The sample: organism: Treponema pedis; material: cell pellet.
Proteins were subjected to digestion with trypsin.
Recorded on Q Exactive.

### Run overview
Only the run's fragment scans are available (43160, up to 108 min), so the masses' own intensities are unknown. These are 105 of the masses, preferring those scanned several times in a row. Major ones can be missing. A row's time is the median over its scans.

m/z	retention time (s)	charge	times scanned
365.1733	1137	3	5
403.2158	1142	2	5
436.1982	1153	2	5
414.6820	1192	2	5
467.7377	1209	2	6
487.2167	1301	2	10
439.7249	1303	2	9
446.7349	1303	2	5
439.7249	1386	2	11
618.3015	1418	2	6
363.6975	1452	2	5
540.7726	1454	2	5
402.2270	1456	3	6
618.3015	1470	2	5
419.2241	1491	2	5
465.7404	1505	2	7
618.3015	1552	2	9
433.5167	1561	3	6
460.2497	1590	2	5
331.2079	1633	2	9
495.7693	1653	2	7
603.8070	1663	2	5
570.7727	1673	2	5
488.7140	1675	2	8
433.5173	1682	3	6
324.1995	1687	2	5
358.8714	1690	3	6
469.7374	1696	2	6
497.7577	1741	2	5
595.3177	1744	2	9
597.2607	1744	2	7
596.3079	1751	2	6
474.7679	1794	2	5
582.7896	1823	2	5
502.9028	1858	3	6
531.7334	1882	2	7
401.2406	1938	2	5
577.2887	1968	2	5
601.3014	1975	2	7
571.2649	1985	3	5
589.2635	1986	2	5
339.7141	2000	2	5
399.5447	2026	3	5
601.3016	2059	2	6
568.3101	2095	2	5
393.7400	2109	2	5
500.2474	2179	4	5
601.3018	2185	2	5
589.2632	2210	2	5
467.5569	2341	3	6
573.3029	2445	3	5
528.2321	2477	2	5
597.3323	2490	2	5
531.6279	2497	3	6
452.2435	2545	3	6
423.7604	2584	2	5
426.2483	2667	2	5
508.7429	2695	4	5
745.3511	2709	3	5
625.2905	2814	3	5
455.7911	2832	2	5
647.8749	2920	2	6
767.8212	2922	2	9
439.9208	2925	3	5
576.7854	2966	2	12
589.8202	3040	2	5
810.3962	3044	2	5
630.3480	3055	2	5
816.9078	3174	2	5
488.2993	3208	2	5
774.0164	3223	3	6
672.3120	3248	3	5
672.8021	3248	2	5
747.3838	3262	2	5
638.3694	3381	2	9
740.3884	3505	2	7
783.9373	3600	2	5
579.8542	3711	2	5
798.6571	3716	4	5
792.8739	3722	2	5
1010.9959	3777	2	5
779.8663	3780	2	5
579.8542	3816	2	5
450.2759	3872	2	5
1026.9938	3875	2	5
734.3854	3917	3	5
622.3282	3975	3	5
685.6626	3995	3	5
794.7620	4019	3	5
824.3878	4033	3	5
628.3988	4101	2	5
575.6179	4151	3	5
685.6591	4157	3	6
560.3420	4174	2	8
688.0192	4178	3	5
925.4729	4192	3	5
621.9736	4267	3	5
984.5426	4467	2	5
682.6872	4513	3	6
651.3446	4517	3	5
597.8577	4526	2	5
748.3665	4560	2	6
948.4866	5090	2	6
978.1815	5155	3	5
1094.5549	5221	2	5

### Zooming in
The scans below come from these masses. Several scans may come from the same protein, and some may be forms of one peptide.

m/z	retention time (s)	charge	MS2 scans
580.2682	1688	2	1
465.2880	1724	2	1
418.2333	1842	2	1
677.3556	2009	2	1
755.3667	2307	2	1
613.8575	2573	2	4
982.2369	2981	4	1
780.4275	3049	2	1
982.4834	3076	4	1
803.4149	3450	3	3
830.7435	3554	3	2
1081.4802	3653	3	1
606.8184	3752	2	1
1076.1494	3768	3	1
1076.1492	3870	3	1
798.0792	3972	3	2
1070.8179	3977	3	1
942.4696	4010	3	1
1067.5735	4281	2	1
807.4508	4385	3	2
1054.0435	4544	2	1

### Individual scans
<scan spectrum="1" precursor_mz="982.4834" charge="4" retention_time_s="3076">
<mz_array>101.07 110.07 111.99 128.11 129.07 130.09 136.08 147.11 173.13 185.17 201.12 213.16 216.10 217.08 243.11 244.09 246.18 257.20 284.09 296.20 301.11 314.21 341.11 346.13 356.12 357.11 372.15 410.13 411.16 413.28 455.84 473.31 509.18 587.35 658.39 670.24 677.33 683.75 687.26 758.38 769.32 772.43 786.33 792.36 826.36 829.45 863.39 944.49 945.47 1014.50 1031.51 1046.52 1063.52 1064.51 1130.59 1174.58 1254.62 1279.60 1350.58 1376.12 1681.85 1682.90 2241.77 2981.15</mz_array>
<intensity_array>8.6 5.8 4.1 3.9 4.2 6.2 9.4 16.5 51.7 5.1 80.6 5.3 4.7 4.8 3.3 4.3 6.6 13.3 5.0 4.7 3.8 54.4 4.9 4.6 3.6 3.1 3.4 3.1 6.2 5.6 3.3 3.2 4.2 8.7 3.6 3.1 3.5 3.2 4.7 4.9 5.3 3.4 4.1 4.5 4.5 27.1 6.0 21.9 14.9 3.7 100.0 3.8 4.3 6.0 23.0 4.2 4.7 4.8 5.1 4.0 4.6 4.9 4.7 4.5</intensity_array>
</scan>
Hits: {"TVLVTDEYAGQDGASQSLADSHPLGNAVVSN(+0.98)GNANQVVK": "probable, 90%"}
Marked peaks: 101.07 Imm-Q; 110.07 Imm-H; 129.07 int. AG; 130.09 y1-NH3; 136.08 Imm-Y; 147.11 y1; 173.13 y3++; 185.17 int. VL-CO; 201.12 b2; 213.16 int. VL; 216.10 int. SQ; 217.08 int. TD; 243.11 int. NQ; 244.09 int. QD; 246.18 y2; 296.20 b3-H2O; 301.11 int. GQD; 314.21 b3; 346.13 int. TDE; 372.15 int. AGQD; 411.16 int. ADSH; 413.28 b4; 473.31 y4; 509.18 int. TDEY; 587.35 y5; 658.39 y6; 758.38 b7; 772.43 y7; 829.45 y8; 944.49 y9; 1014.50 y10-NH3; 1031.51 y10; 1046.52 y21++; 1130.59 y11

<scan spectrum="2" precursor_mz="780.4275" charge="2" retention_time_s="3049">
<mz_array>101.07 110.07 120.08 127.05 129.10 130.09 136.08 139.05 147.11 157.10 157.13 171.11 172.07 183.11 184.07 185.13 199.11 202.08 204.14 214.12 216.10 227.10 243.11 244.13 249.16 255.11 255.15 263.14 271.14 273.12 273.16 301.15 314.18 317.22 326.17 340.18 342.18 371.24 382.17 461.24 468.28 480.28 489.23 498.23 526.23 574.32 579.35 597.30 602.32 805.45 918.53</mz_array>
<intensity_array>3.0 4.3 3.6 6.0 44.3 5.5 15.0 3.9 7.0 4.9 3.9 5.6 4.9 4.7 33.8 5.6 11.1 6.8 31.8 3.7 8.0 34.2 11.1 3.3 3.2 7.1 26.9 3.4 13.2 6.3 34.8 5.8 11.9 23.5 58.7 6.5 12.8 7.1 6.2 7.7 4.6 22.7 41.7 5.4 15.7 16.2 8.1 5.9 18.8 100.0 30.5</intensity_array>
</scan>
Hits: {"GSGVAGNVIPEVYIGK": "confident, 99%"}
Marked peaks: 127.05 b2-H2O; 129.10 y1-H2O; 130.09 y1-NH3; 136.08 Imm-Y; 147.11 y1; 157.10 int. GV; 171.11 int. VA; 172.07 int. GN; 184.07 b3-H2O; 199.11 int. PE-CO; 202.08 b3; 204.14 y2; 214.12 int. NV; 227.10 int. PE; 243.11 int. AGN; 244.13 int. SGV; 271.14 int. GNV; 273.16 a4; 301.15 b4; 317.22 y3; 326.17 int. PEV; 340.18 int. IPE; 342.18 int. VAGN; 480.28 y4; 489.23 int. PEVY; 526.23 b7-NH3; 579.35 y5; 602.32 int. PEVYI; 805.45 y7; 918.53 y8

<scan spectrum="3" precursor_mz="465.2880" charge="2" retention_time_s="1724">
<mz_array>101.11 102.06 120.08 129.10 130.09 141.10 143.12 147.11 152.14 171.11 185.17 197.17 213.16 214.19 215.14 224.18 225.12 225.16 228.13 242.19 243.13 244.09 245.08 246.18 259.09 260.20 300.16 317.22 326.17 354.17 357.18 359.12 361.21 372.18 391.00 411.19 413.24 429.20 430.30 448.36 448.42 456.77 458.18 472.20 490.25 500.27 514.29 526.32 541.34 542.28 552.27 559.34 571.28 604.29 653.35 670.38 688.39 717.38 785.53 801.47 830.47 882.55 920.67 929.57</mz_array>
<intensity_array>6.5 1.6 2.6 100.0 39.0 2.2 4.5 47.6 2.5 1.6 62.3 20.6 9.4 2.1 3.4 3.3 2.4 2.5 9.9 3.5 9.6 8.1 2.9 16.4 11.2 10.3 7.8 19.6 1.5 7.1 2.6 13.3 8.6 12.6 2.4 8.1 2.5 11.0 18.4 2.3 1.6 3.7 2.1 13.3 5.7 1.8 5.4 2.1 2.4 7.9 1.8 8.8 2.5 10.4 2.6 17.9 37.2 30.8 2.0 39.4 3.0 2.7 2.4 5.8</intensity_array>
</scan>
Hits: {"KIEELGIK": "confident, 98%"}
Marked peaks: 101.11 a1; 102.06 Imm-E; 129.10 y1-H2O; 130.09 y1-NH3; 147.11 y1; 214.19 a2; 224.18 b2-H2O; 225.16 b2-NH3; 242.19 b2; 260.20 y2; 300.16 int. ELG; 317.22 y3; 354.17 int. IEE-H2O; 372.18 int. IEE; 413.24 int. ELGI; 429.20 int. EELG; 430.30 y4; 456.77 precursor-NH3++; 500.27 b4; 541.34 y5-H2O; 559.34 y5; 653.35 b6-NH3; 670.38 b6; 688.39 y6; 801.47 y7; 929.57 precursor
Likely also present: VILNEDVK (2+, m/z 465.27): 213.16 b2; 246.18 y2; 361.21 y3; 490.25 y4; 604.29 y5; 717.38 y6

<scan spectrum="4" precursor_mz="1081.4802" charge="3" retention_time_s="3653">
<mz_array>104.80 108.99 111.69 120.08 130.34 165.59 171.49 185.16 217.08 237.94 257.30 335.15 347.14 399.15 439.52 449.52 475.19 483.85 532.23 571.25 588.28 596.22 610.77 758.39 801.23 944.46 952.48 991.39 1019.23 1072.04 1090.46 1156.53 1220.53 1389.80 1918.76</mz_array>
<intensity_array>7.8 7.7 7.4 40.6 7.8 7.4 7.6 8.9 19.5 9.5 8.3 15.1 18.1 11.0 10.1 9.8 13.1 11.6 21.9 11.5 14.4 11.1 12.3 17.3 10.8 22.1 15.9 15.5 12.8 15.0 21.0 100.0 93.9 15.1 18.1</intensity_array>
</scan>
Hits: {"M(+15.99)AQQLGC(+57.02)DAVIVSEEGFGNPDADLIM(+15.99)NC(+57.02)R": "probable, 90%"}
Marked peaks: 120.08 Imm-F; 217.08 int. SE; 335.15 y2; 347.14 b3; 475.19 b4; 571.25 b5-NH3; 588.28 b5; 596.22 y4; 610.77 y10++; 758.39 y6-CH4SO; 944.46 y8-CH4SO; 991.39 b9; 1090.46 b10; 1156.53 y10-CH4SO; 1220.53 y10

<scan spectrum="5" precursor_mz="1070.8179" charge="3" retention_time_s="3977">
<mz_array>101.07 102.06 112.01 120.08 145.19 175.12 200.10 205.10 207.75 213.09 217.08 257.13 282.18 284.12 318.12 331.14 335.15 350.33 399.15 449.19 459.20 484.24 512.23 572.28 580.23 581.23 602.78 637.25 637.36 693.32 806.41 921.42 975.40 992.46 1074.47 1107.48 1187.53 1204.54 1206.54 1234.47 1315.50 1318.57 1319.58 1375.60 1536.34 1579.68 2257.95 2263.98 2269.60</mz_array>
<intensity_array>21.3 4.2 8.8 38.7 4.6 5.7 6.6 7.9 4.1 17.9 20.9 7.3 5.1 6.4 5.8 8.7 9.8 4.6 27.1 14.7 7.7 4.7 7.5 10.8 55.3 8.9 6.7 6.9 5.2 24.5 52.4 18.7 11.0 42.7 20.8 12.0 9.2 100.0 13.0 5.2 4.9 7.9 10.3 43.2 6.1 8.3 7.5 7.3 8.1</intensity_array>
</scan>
Hits: {"MAQQLGC(+57.02)DAVIVSEEGFGNPDADLIMNC(+57.02)R": "confident, 99%"}
Marked peaks: 101.07 Imm-Q; 102.06 Imm-E; 120.08 Imm-F; 175.12 y1; 200.10 int. AQ; 205.10 int. GF; 213.09 int. PD; 217.08 int. SE; 257.13 int. QQ; 284.12 int. PDA; 318.12 y2-NH3; 331.14 b3; 335.15 y2; 399.15 int. PDAD; 449.19 y3; 459.20 b4; 512.23 int. PDADL; 572.28 b5; 580.23 y4; 602.78 y10++; 693.32 y5; 806.41 y6; 921.42 y7; 975.40 b9; 992.46 y8; 1074.47 b10; 1107.48 y9; 1187.53 b11; 1204.54 y10; 1318.57 y11; 1319.58 y11 isotope; 1375.60 y12; 1579.68 y14

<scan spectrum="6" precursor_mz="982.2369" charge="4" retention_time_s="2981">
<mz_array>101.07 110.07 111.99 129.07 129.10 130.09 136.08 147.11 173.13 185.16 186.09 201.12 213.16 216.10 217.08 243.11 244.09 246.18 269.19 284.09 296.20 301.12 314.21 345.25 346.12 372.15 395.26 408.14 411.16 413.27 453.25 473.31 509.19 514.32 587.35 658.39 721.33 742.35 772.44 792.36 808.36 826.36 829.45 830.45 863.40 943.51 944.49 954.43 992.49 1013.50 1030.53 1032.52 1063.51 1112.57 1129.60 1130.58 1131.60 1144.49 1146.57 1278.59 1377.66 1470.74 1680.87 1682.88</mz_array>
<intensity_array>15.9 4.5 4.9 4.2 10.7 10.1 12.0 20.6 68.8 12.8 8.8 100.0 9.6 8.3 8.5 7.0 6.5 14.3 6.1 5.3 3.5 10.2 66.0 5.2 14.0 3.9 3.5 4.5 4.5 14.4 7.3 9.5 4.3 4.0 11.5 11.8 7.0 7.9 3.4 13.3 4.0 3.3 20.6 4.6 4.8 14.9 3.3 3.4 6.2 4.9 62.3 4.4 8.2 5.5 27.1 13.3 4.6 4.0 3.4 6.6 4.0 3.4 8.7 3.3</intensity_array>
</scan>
Compared with scan 1, the neutral mass is about 0.99 Da lighter. The peaks in common include that scan's y1, y2, y3++, y4, y5, y6, y7 and y8. Moved by the same mass: scan 1's y9 to 943.51, y10 to 1030.53, y11 to 1129.60.
Hits: {"TVLVTDEYAGQDGASQSLADSHPLGNAVVSNGNANQVVK": "probable, 90%"}
Marked peaks: 101.07 Imm-Q; 110.07 Imm-H; 129.07 int. AG; 129.10 y1-H2O; 130.09 y1-NH3; 136.08 Imm-Y; 147.11 y1; 173.13 y3++; 185.16 int. VL-CO; 186.09 int. GQ; 201.12 b2; 213.16 int. VL; 216.10 int. SQ; 217.08 int. TD; 243.11 int. NQ; 244.09 int. QD; 246.18 y2; 296.20 b3-H2O; 301.12 int. GQD; 314.21 b3; 345.25 y3; 346.12 int. TDE; 372.15 int. AGQD; 395.26 b4-H2O; 408.14 int. DEY; 411.16 int. ADSH; 413.27 b4; 453.25 int. PLGNA; 473.31 y4; 509.19 int. TDEY; 514.32 b5; 587.35 y5; 658.39 y6; 772.44 y7; 829.45 y8; 943.51 y9; 944.49 y19-NH3++; 992.49 b9; 1013.50 y10-NH3; 1030.53 y10; 1112.57 y11-NH3; 1129.60 y11

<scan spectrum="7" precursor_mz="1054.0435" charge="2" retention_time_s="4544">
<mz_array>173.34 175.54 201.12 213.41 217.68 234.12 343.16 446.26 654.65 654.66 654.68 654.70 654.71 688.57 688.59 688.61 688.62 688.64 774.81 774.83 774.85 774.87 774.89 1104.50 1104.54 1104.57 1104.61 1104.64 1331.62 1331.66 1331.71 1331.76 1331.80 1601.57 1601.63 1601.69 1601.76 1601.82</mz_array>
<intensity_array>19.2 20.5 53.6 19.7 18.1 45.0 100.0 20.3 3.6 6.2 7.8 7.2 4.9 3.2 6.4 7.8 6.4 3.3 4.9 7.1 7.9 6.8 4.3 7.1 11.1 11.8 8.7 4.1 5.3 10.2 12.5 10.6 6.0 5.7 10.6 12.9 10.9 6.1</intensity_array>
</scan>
Hits: {"DINFMGVIITNENVTLADK": "possible, 60%", "something unlisted": "possible, 40%"}
Marked peaks: 201.12 a2; 343.16 b3; 446.26 y4; 1104.54 y10; 1104.57 b10

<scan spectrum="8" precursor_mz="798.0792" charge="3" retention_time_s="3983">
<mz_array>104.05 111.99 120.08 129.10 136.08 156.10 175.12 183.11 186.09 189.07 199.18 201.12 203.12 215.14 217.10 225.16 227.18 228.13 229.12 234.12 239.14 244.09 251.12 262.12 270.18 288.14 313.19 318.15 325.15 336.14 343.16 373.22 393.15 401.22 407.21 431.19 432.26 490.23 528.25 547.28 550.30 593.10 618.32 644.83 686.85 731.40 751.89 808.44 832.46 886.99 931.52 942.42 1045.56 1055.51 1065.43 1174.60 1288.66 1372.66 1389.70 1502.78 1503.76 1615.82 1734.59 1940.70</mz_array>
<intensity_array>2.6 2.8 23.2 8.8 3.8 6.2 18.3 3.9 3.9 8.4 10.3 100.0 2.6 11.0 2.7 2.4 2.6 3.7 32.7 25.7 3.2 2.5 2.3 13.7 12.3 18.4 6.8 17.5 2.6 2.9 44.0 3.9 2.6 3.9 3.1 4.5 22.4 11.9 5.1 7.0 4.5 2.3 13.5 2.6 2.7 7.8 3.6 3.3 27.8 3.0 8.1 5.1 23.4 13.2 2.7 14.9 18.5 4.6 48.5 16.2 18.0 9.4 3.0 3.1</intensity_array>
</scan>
Hits: {"DINFMGVIITNENVTLADKER": "confident, 99%"}
Marked peaks: 104.05 Imm-M; 120.08 Imm-F; 175.12 y1; 189.07 int. MG; 199.18 int. II-CO; 201.12 a2; 215.14 int. IT; 227.18 int. II; 228.13 int. IN; 229.12 b2; 234.12 int. NF-CO; 244.09 int. NE; 262.12 int. NF; 270.18 int. GVI; 288.14 int. MGV; 325.15 b3-H2O; 336.14 int. FMG; 343.16 b3; 401.22 int. MGVI; 432.26 y3; 490.23 b4; 547.28 y4; 618.32 y5; 644.83 y11++; 686.85 y12-NH3++; 731.40 y6; 751.89 y13++; 808.44 y14++; 832.46 y7; 931.52 y8; 1045.56 y9; 1174.60 y10; 1288.66 y11; 1372.66 y12-NH3; 1389.70 y12; 1502.78 y13

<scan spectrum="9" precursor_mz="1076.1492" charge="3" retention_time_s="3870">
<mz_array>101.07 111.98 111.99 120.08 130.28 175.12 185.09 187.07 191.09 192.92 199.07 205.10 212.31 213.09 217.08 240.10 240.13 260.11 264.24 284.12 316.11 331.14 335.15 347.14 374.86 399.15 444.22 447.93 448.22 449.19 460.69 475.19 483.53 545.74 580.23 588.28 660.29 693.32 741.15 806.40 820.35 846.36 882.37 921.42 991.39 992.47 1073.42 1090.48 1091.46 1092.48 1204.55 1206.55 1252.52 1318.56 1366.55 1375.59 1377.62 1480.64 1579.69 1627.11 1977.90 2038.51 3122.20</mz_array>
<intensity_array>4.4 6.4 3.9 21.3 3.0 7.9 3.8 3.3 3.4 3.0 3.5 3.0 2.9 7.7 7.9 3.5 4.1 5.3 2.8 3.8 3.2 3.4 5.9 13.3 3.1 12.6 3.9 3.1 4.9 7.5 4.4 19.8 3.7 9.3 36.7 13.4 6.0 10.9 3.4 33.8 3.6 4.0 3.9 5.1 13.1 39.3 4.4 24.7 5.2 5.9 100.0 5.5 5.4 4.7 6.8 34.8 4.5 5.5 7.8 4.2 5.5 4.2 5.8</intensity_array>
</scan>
Relative to scan 4, this peptide measures about 15.99 Da lighter. Recurring here: that scan's b3, b4, b5, b9, b10 and y2. Shifted by that mass: scan 4's y4 to 580.23, y10 to 1204.55.
Hits: {"M(+15.99)AQQLGC(+57.02)DAVIVSEEGFGNPDADLIMNC(+57.02)R": "confident, 99%"}
Marked peaks: 101.07 Imm-Q; 120.08 Imm-F; 175.12 y1; 185.09 int. PD-CO; 187.07 int. DA; 191.09 a2; 199.07 int. SE-H2O; 205.10 int. GF; 213.09 int. PD; 217.08 int. SE; 284.12 int. PDA; 316.11 int. EEG; 331.14 int. LGC(+57.02); 335.15 y2; 347.14 b3; 399.15 int. PDAD; 449.19 y3; 475.19 b4; 545.74 y9-NH3++; 580.23 y4; 588.28 b5; 693.32 y5; 806.40 y6; 846.36 y15-NH3++; 921.42 y7; 991.39 b9; 992.47 y8; 1073.42 b10-NH3; 1090.48 b10; 1204.55 y10; 1375.59 y12; 1579.69 y14

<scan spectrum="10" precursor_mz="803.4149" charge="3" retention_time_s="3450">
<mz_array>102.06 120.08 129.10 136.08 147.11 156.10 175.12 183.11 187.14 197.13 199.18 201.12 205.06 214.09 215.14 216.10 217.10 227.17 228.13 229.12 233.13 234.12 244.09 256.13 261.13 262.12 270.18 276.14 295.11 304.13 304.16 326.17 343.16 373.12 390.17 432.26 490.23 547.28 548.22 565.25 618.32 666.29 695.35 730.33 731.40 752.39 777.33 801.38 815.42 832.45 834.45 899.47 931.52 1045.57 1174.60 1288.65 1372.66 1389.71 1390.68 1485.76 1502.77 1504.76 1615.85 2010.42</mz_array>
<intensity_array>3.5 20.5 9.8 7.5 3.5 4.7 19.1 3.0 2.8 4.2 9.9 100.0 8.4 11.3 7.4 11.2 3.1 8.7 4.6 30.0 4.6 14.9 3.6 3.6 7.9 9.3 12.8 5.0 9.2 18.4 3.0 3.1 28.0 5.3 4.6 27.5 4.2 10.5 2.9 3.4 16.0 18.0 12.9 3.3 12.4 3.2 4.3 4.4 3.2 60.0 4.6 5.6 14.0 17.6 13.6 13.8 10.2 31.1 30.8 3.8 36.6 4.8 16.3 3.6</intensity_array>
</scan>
Relative to scan 8, this peptide measures about 16.01 Da heavier. The peaks in common include that scan's y6, y7, y8, y9, y10, y11, y12 and y13.
Hits: {"DINFM(+15.99)GVIITNENVTLADKER": "confident, 99%"}
Marked peaks: 102.06 Imm-E; 120.08 Imm-F; 175.12 y1; 187.14 int. IT-CO; 197.13 int. IT-H2O; 199.18 int. II-CO; 201.12 a2; 205.06 int. M(+15.99)G; 215.14 int. IT; 216.10 int. TN; 227.17 int. II; 228.13 int. IN; 229.12 b2; 234.12 int. NF-CO; 244.09 int. NE; 262.12 int. NF; 270.18 int. GVI; 295.11 int. FM(+15.99); 304.13 int. M(+15.99)GV; 304.16 y2; 343.16 b3; 432.26 y3; 490.23 b4; 547.28 y4; 618.32 y5; 695.35 y12++; 731.40 y6; 815.42 y7-NH3; 832.45 y7; 931.52 y8; 1045.57 y9; 1174.60 y10; 1288.65 y11; 1372.66 y12-NH3; 1389.71 y12; 1485.76 y13-NH3; 1502.77 y13; 1615.85 y14

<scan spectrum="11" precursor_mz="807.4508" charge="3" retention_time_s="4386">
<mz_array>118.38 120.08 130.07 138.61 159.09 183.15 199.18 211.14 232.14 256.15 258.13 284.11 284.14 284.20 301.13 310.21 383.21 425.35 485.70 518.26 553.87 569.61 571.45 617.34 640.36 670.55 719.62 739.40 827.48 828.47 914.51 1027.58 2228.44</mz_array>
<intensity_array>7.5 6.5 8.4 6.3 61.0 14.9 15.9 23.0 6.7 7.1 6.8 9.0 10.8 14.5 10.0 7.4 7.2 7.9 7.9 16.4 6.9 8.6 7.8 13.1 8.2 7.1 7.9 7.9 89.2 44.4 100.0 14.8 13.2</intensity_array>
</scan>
Hits: {"LLGAPIGTEGIAWNISPLVNATGR": "probable, 90%"}
Marked peaks: 159.09 Imm-W; 183.15 int. PI-CO; 199.18 a2; 211.14 int. PI; 232.14 y2; 258.13 int. AW; 284.20 b3; 301.13 int. WN; 310.21 int. PLV; 518.26 y5; 617.34 y6; 827.48 y8; 914.51 y9; 1027.58 y10

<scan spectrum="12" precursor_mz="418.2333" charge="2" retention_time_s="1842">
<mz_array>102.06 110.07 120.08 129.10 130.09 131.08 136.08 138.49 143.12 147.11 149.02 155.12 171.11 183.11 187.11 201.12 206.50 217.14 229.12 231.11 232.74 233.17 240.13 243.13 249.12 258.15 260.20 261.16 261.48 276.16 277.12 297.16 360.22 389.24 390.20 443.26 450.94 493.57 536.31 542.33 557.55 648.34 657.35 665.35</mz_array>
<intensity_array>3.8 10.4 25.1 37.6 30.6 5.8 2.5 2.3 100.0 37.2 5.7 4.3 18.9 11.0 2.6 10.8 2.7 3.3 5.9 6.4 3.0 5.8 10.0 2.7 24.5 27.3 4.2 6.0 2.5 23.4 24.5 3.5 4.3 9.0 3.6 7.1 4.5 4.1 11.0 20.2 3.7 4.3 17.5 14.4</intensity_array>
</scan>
Hits: {"IGEFLEK": "probable, 90%"}
Marked peaks: 102.06 Imm-E; 120.08 Imm-F; 129.10 y1-H2O; 130.09 y1-NH3; 143.12 a2; 147.11 y1; 171.11 b2; 233.17 int. FL-CO; 243.13 int. LE; 249.12 int. EF-CO; 258.15 y2-H2O; 261.16 int. FL; 276.16 y2; 277.12 int. EF; 389.24 y3; 390.20 int. EFL; 536.31 y4; 665.35 y5

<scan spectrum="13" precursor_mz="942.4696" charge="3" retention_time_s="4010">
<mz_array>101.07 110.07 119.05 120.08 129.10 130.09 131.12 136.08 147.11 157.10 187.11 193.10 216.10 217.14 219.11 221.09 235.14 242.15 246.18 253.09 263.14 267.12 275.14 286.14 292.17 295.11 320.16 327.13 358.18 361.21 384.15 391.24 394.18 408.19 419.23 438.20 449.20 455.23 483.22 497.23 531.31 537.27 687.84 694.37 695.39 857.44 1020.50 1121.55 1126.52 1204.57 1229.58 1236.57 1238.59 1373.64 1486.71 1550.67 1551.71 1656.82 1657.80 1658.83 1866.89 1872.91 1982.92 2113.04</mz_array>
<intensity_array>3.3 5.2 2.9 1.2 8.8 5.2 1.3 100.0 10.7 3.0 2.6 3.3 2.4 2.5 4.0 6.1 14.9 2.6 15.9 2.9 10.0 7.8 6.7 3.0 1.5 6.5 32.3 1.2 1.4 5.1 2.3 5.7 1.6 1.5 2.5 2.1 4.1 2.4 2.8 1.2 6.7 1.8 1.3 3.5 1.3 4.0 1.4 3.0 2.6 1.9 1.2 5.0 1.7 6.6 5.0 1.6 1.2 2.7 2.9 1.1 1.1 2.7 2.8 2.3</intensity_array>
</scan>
Hits: {"VGYVYMLQSQGLLHDTYYYGIDVK": "confident, 99%"}
Marked peaks: 101.07 Imm-Q; 110.07 Imm-H; 129.10 a2; 130.09 y1-NH3; 136.08 Imm-Y; 147.11 y1; 157.10 b2; 193.10 int. GY-CO; 216.10 int. QS; 221.09 int. GY; 235.14 int. YV-CO; 242.15 int. LQ; 246.18 y2; 253.09 int. HD; 263.14 int. YV; 267.12 int. YM-CO; 286.14 int. GID; 292.17 a3; 295.11 int. YM; 320.16 b3; 327.13 int. YY; 361.21 y3; 384.15 int. YYG; 391.24 a4; 394.18 int. VYM; 408.19 int. YML; 419.23 b4; 449.20 int. YGID; 483.22 int. GYVY; 531.31 y5; 694.37 y6; 857.44 y7; 1020.50 y8; 1121.55 y9; 1236.57 y10; 1373.64 y11; 1486.71 y12; 1656.82 y14; 1982.92 y17-NH3; 2113.04 y18

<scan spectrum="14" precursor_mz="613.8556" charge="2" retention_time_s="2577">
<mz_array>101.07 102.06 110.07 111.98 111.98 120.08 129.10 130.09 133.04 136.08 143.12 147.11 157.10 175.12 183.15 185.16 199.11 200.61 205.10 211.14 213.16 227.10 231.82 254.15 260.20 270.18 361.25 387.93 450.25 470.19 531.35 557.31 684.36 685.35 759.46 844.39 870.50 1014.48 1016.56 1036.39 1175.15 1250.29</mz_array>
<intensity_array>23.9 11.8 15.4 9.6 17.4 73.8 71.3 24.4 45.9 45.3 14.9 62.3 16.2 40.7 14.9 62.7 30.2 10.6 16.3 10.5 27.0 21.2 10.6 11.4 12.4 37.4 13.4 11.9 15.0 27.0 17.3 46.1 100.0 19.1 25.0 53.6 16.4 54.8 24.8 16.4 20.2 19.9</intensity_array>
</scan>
Hits: {"LPEQDIAVTLK": "confident, 99%"}
Marked peaks: 101.07 Imm-Q; 102.06 Imm-E; 129.10 y1-H2O; 130.09 y1-NH3; 147.11 y1; 183.15 a2; 211.14 b2; 260.20 y2; 361.25 y3; 470.19 int. PEQD; 531.35 y5; 557.31 y10++; 759.46 y7; 870.50 y8-NH3; 1016.56 y9

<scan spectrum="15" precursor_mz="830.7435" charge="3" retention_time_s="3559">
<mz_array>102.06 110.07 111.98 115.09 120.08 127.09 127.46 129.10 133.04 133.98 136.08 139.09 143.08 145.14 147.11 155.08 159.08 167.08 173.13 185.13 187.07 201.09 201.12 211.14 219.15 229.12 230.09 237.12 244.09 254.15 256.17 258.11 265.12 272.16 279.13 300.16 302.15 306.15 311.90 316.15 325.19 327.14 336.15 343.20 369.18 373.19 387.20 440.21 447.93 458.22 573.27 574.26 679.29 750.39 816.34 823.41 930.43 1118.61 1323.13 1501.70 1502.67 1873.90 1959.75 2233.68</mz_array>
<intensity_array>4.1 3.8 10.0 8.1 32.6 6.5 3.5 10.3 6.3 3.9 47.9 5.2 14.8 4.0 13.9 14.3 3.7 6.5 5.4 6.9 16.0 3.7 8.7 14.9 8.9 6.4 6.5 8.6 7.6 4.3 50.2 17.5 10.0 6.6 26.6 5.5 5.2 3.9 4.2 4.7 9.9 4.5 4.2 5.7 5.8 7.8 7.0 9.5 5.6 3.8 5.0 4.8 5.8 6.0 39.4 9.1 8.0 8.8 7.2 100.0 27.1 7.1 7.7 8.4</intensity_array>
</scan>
Hits: {"AALLSLDAAYPGFAEAIHSDNSEK": "likely, 80%", "something unlisted": "unlikely, 20%"}
Marked peaks: 102.06 Imm-E; 110.07 Imm-H; 115.09 a2; 120.08 Imm-F; 127.09 int. PG-CO; 129.10 y1-H2O; 136.08 Imm-Y; 143.08 b2; 147.11 y1; 155.08 int. PG; 159.08 int. DA-CO; 173.13 int. LS-CO; 185.13 int. AL; 187.07 int. DA; 201.09 int. AE; 201.12 int. LS; 229.12 int. LD; 256.17 b3; 258.11 int. DAA; 300.16 int. LDA; 302.15 int. PGF; 306.15 int. AAY; 316.15 int. SLD; 373.19 int. PGFA; 573.27 int. PGFAEA; 679.29 y6; 816.34 y7; 1501.70 y14

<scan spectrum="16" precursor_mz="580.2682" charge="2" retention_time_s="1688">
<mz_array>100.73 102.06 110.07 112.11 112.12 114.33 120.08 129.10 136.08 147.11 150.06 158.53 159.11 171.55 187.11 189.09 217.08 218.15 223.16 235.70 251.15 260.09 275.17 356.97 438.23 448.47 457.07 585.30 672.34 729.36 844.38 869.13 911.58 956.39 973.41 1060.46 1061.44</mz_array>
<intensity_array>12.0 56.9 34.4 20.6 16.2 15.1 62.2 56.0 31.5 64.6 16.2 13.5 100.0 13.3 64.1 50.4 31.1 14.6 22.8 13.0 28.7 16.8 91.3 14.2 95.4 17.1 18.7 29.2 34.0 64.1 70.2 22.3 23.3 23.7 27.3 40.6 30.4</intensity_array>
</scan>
Hits: {"VSEDGSFYGAK": "confident, 99%"}
Marked peaks: 102.06 Imm-E; 120.08 Imm-F; 129.10 y1-H2O; 136.08 Imm-Y; 147.11 y1; 159.11 a2; 187.11 b2; 189.09 int. SE-CO; 217.08 int. SE; 218.15 y2; 260.09 int. DGS; 275.17 y3; 438.23 y4; 585.30 y5; 672.34 y6; 729.36 y7; 844.38 y8; 956.39 y9-NH3; 1060.46 y10

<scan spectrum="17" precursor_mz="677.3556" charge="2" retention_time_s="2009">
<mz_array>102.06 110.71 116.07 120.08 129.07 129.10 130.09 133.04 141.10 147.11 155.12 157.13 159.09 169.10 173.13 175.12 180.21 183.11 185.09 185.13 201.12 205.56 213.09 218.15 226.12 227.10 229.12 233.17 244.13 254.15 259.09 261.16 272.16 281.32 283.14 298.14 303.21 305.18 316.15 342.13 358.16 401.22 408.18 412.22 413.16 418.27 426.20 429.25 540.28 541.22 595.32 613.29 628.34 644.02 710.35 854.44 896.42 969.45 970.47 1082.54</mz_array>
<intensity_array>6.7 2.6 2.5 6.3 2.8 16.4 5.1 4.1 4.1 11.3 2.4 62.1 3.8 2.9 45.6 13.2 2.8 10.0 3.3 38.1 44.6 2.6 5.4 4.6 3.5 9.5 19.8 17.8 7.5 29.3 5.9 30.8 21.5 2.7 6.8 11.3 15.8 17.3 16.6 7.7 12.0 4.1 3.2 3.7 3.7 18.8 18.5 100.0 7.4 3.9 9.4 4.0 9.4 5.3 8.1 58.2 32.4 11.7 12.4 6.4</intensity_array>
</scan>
Hits: {"ALSIDPEAQPANK": "confident, 99%"}
Marked peaks: 102.06 Imm-E; 129.10 y1-H2O; 130.09 y1-NH3; 141.10 int. PA-CO; 147.11 y1; 157.13 a2; 169.10 int. PA; 173.13 int. LS-CO; 183.11 int. LS-H2O; 185.09 int. DP-CO; 185.13 b2; 201.12 int. LS; 213.09 int. DP; 226.12 int. QP; 227.10 int. PE; 229.12 int. ID; 244.13 y2-NH3; 254.15 b3-H2O; 261.16 y2; 272.16 b3; 283.14 int. PAN; 298.14 int. PEA; 316.15 int. SID; 342.13 int. DPE; 412.22 y4-NH3; 426.20 int. PEAQ; 429.25 y4; 540.28 y5-NH3; 628.34 y6; 854.44 y8; 1082.54 y10

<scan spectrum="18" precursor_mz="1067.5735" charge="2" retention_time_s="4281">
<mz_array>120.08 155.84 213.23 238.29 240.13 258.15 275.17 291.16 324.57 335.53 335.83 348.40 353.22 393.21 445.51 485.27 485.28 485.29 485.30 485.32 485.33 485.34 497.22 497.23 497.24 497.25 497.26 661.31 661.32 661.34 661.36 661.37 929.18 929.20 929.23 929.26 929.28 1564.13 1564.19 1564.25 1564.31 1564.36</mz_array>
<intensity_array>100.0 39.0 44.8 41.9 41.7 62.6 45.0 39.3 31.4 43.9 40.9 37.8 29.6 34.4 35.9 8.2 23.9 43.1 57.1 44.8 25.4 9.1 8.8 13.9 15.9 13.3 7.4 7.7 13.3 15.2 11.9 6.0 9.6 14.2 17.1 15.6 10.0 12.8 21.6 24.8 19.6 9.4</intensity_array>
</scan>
Hits: not identified

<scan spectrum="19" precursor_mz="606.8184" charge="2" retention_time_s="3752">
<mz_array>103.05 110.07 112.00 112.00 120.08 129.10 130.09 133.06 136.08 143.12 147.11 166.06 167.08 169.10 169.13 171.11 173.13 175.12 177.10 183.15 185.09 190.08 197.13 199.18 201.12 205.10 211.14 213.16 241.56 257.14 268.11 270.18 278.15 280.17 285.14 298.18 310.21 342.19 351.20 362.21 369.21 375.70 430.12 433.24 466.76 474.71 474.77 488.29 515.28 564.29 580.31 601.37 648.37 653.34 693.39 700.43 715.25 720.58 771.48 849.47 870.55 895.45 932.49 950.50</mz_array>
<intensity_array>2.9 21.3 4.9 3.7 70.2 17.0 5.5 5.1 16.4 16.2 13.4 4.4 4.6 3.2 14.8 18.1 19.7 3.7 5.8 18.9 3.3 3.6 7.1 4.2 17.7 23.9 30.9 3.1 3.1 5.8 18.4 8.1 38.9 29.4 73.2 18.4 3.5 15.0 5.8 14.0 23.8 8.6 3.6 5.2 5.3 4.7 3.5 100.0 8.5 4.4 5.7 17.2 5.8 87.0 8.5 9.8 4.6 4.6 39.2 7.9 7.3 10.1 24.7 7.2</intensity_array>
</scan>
Hits: {"FGLSDLFASQK": "confident, 99%"}
Marked peaks: 120.08 Imm-F; 129.10 y1-H2O; 130.09 y1-NH3; 147.11 y1; 177.10 a2; 205.10 b2; 362.21 y3; 433.24 y4; 580.31 y5; 693.39 y6; 895.45 y8

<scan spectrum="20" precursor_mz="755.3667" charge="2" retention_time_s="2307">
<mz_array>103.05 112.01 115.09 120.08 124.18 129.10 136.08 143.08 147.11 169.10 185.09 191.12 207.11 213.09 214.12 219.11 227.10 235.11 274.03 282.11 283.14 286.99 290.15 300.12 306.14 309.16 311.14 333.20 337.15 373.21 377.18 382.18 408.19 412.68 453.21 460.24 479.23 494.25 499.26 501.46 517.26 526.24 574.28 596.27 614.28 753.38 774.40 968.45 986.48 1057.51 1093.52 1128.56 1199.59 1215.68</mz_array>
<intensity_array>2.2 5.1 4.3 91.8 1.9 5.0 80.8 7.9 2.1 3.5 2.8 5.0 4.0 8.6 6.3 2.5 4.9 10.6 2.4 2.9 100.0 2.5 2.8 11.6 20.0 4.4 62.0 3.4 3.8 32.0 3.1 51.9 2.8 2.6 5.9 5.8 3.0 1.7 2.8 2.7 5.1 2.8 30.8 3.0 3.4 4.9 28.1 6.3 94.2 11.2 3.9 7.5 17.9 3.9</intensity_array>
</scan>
Hits: {"FYAAAPDSLGGSPEK": "confident, 99%"}
Marked peaks: 115.09 int. AA-CO; 120.08 Imm-F; 129.10 y1-H2O; 136.08 Imm-Y; 143.08 int. AA; 147.11 y1; 169.10 int. AP; 185.09 int. SP; 207.11 int. YA-CO; 213.09 int. PD; 214.12 int. AAA; 227.10 int. PE; 235.11 int. YA; 282.11 int. PDS-H2O; 283.14 a2; 300.12 int. PDS; 306.14 int. YAA; 311.14 b2; 373.21 y3; 377.18 int. YAAA; 382.18 b3; 453.21 b4; 460.24 y4; 499.26 y5-H2O; 517.26 y5; 574.28 y6; 774.40 y8; 986.48 y10; 1057.51 y11; 1128.56 y12; 1199.59 y13

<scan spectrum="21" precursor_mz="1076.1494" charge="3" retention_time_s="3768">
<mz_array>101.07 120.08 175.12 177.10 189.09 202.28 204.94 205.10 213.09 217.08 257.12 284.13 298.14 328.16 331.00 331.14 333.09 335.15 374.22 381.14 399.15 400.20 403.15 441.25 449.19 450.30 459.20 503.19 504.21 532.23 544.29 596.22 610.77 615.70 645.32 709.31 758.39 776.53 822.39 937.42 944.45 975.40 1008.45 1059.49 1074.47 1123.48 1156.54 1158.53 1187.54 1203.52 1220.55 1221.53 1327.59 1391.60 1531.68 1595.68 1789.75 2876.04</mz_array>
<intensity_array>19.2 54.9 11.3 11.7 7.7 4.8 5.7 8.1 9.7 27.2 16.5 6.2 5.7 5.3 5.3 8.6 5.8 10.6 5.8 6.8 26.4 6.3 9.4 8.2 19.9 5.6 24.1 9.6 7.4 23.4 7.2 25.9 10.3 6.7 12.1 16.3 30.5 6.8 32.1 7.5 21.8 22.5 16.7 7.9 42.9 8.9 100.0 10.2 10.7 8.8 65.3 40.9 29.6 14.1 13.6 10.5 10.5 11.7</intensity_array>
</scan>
Same precursor as scan 9, but 2 min earlier. A modification may sit on another residue here, which would move the fragments between the two sites. Shared peaks include scan 9's y1, y2 and y3.
Hits: {"MAQQLGC(+57.02)DAVIVSEEGFGNPDADLIM(+15.99)NC(+57.02)R": "confident, 99%"}
Marked peaks: 101.07 Imm-Q; 120.08 Imm-F; 175.12 y1; 177.10 int. GF-CO; 189.09 int. SE-CO; 205.10 int. GF; 213.09 int. PD; 217.08 int. SE; 257.12 int. QQ; 284.13 int. PDA; 328.16 int. AQQ; 331.14 b3; 333.09 int. GC(+57.02)D; 335.15 y2; 399.15 int. PDAD; 403.15 int. SEEG; 441.25 int. AQQL; 449.19 y3; 459.20 b4; 532.23 y4-CH4SO; 596.22 y4; 610.77 y10++; 709.31 y5; 822.39 y6; 937.42 y7; 975.40 b9; 1008.45 y8; 1059.49 y9-CH4SO; 1074.47 b10; 1123.48 y9; 1156.54 y10-CH4SO; 1187.54 b11; 1203.52 y10-NH3; 1220.55 y10; 1391.60 y12; 1595.68 y14

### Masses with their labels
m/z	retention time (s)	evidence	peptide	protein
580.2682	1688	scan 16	VSEDGSFYGAK	Lipoprotein (S6A2P1)
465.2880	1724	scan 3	KIEELGIK	grdE-2
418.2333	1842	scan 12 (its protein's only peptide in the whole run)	IGEFLEK	ATP-dependent helicase HrpB (A0A1H9H457) (rests on one peptide)
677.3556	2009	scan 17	ALSIDPEAQPANK	Lipoprotein (S5ZJQ0)
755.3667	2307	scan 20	FYAAAPDSLGGSPEK	Lipoprotein (S5ZJQ0)
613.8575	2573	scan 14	LPEQDIAVTLK	Lipoprotein (S6A2P1)
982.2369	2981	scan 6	TVLVTDEYAGQDGASQSLADSHPLGNAVVSNGNANQVVK	grdE-2
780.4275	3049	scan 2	GSGVAGNVIPEVYIGK	Lipoprotein (S6A2P1)
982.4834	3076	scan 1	TVLVTDEYAGQDGASQSLADSHPLGNAVVSN(+0.98)GNANQVVK	grdE-2
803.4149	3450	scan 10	DINFM(+15.99)GVIITNENVTLADKER	grdE-2
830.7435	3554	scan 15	AALLSLDAAYPGFAEAIHSDNSEK (uncertain)	Lipoprotein (S5ZJQ0), if the peptide is right
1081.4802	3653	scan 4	M(+15.99)AQQLGC(+57.02)DAVIVSEEGFGNPDADLIM(+15.99)NC(+57.02)R	grdE-2
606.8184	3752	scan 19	FGLSDLFASQK	recJ
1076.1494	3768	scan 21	MAQQLGC(+57.02)DAVIVSEEGFGNPDADLIM(+15.99)NC(+57.02)R	grdE-2
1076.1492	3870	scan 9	M(+15.99)AQQLGC(+57.02)DAVIVSEEGFGNPDADLIMNC(+57.02)R	grdE-2
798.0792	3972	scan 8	DINFMGVIITNENVTLADKER	grdE-2
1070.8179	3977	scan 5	MAQQLGC(+57.02)DAVIVSEEGFGNPDADLIMNC(+57.02)R	grdE-2
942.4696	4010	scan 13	VGYVYMLQSQGLLHDTYYYGIDVK	grdE-2
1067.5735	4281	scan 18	not assigned	-
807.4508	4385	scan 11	LLGAPIGTEGIAWNISPLVNATGR	recJ
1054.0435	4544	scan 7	DINFMGVIITNENVTLADK (uncertain)	grdE-2, if the peptide is right

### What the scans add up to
- Scans 1, 3, 4, 5, 6, 8, 9, 10, 13 and 21: 5 peptides of Glycine reductase complex proprotein GrdE2 (grdE-2, S6A1E5, Treponema pedis). These scans cover residues 186-209, 259-279 and 287-362 of its 417 residues. Scan 7 may belong here too.
- Scans 2, 14 and 16: 3 peptides of Lipoprotein (TPE_0350, S6A2P1, Treponema pedis). These scans cover residues 32-47 and 77-98 of its 137 residues.
- Scans 11 and 19: 2 peptides of Single-stranded-DNA-specific exonuclease RecJ (recJ, S5ZNS4, Treponema pedis). These scans cover residues 393-427 of its 707 residues.
- Scans 17 and 20: 2 peptides of Lipoprotein (TPE_0281, S5ZJQ0, Treponema pedis). These scans cover residues 233-247 and 291-303 of its 327 residues. Scan 15 may belong here too.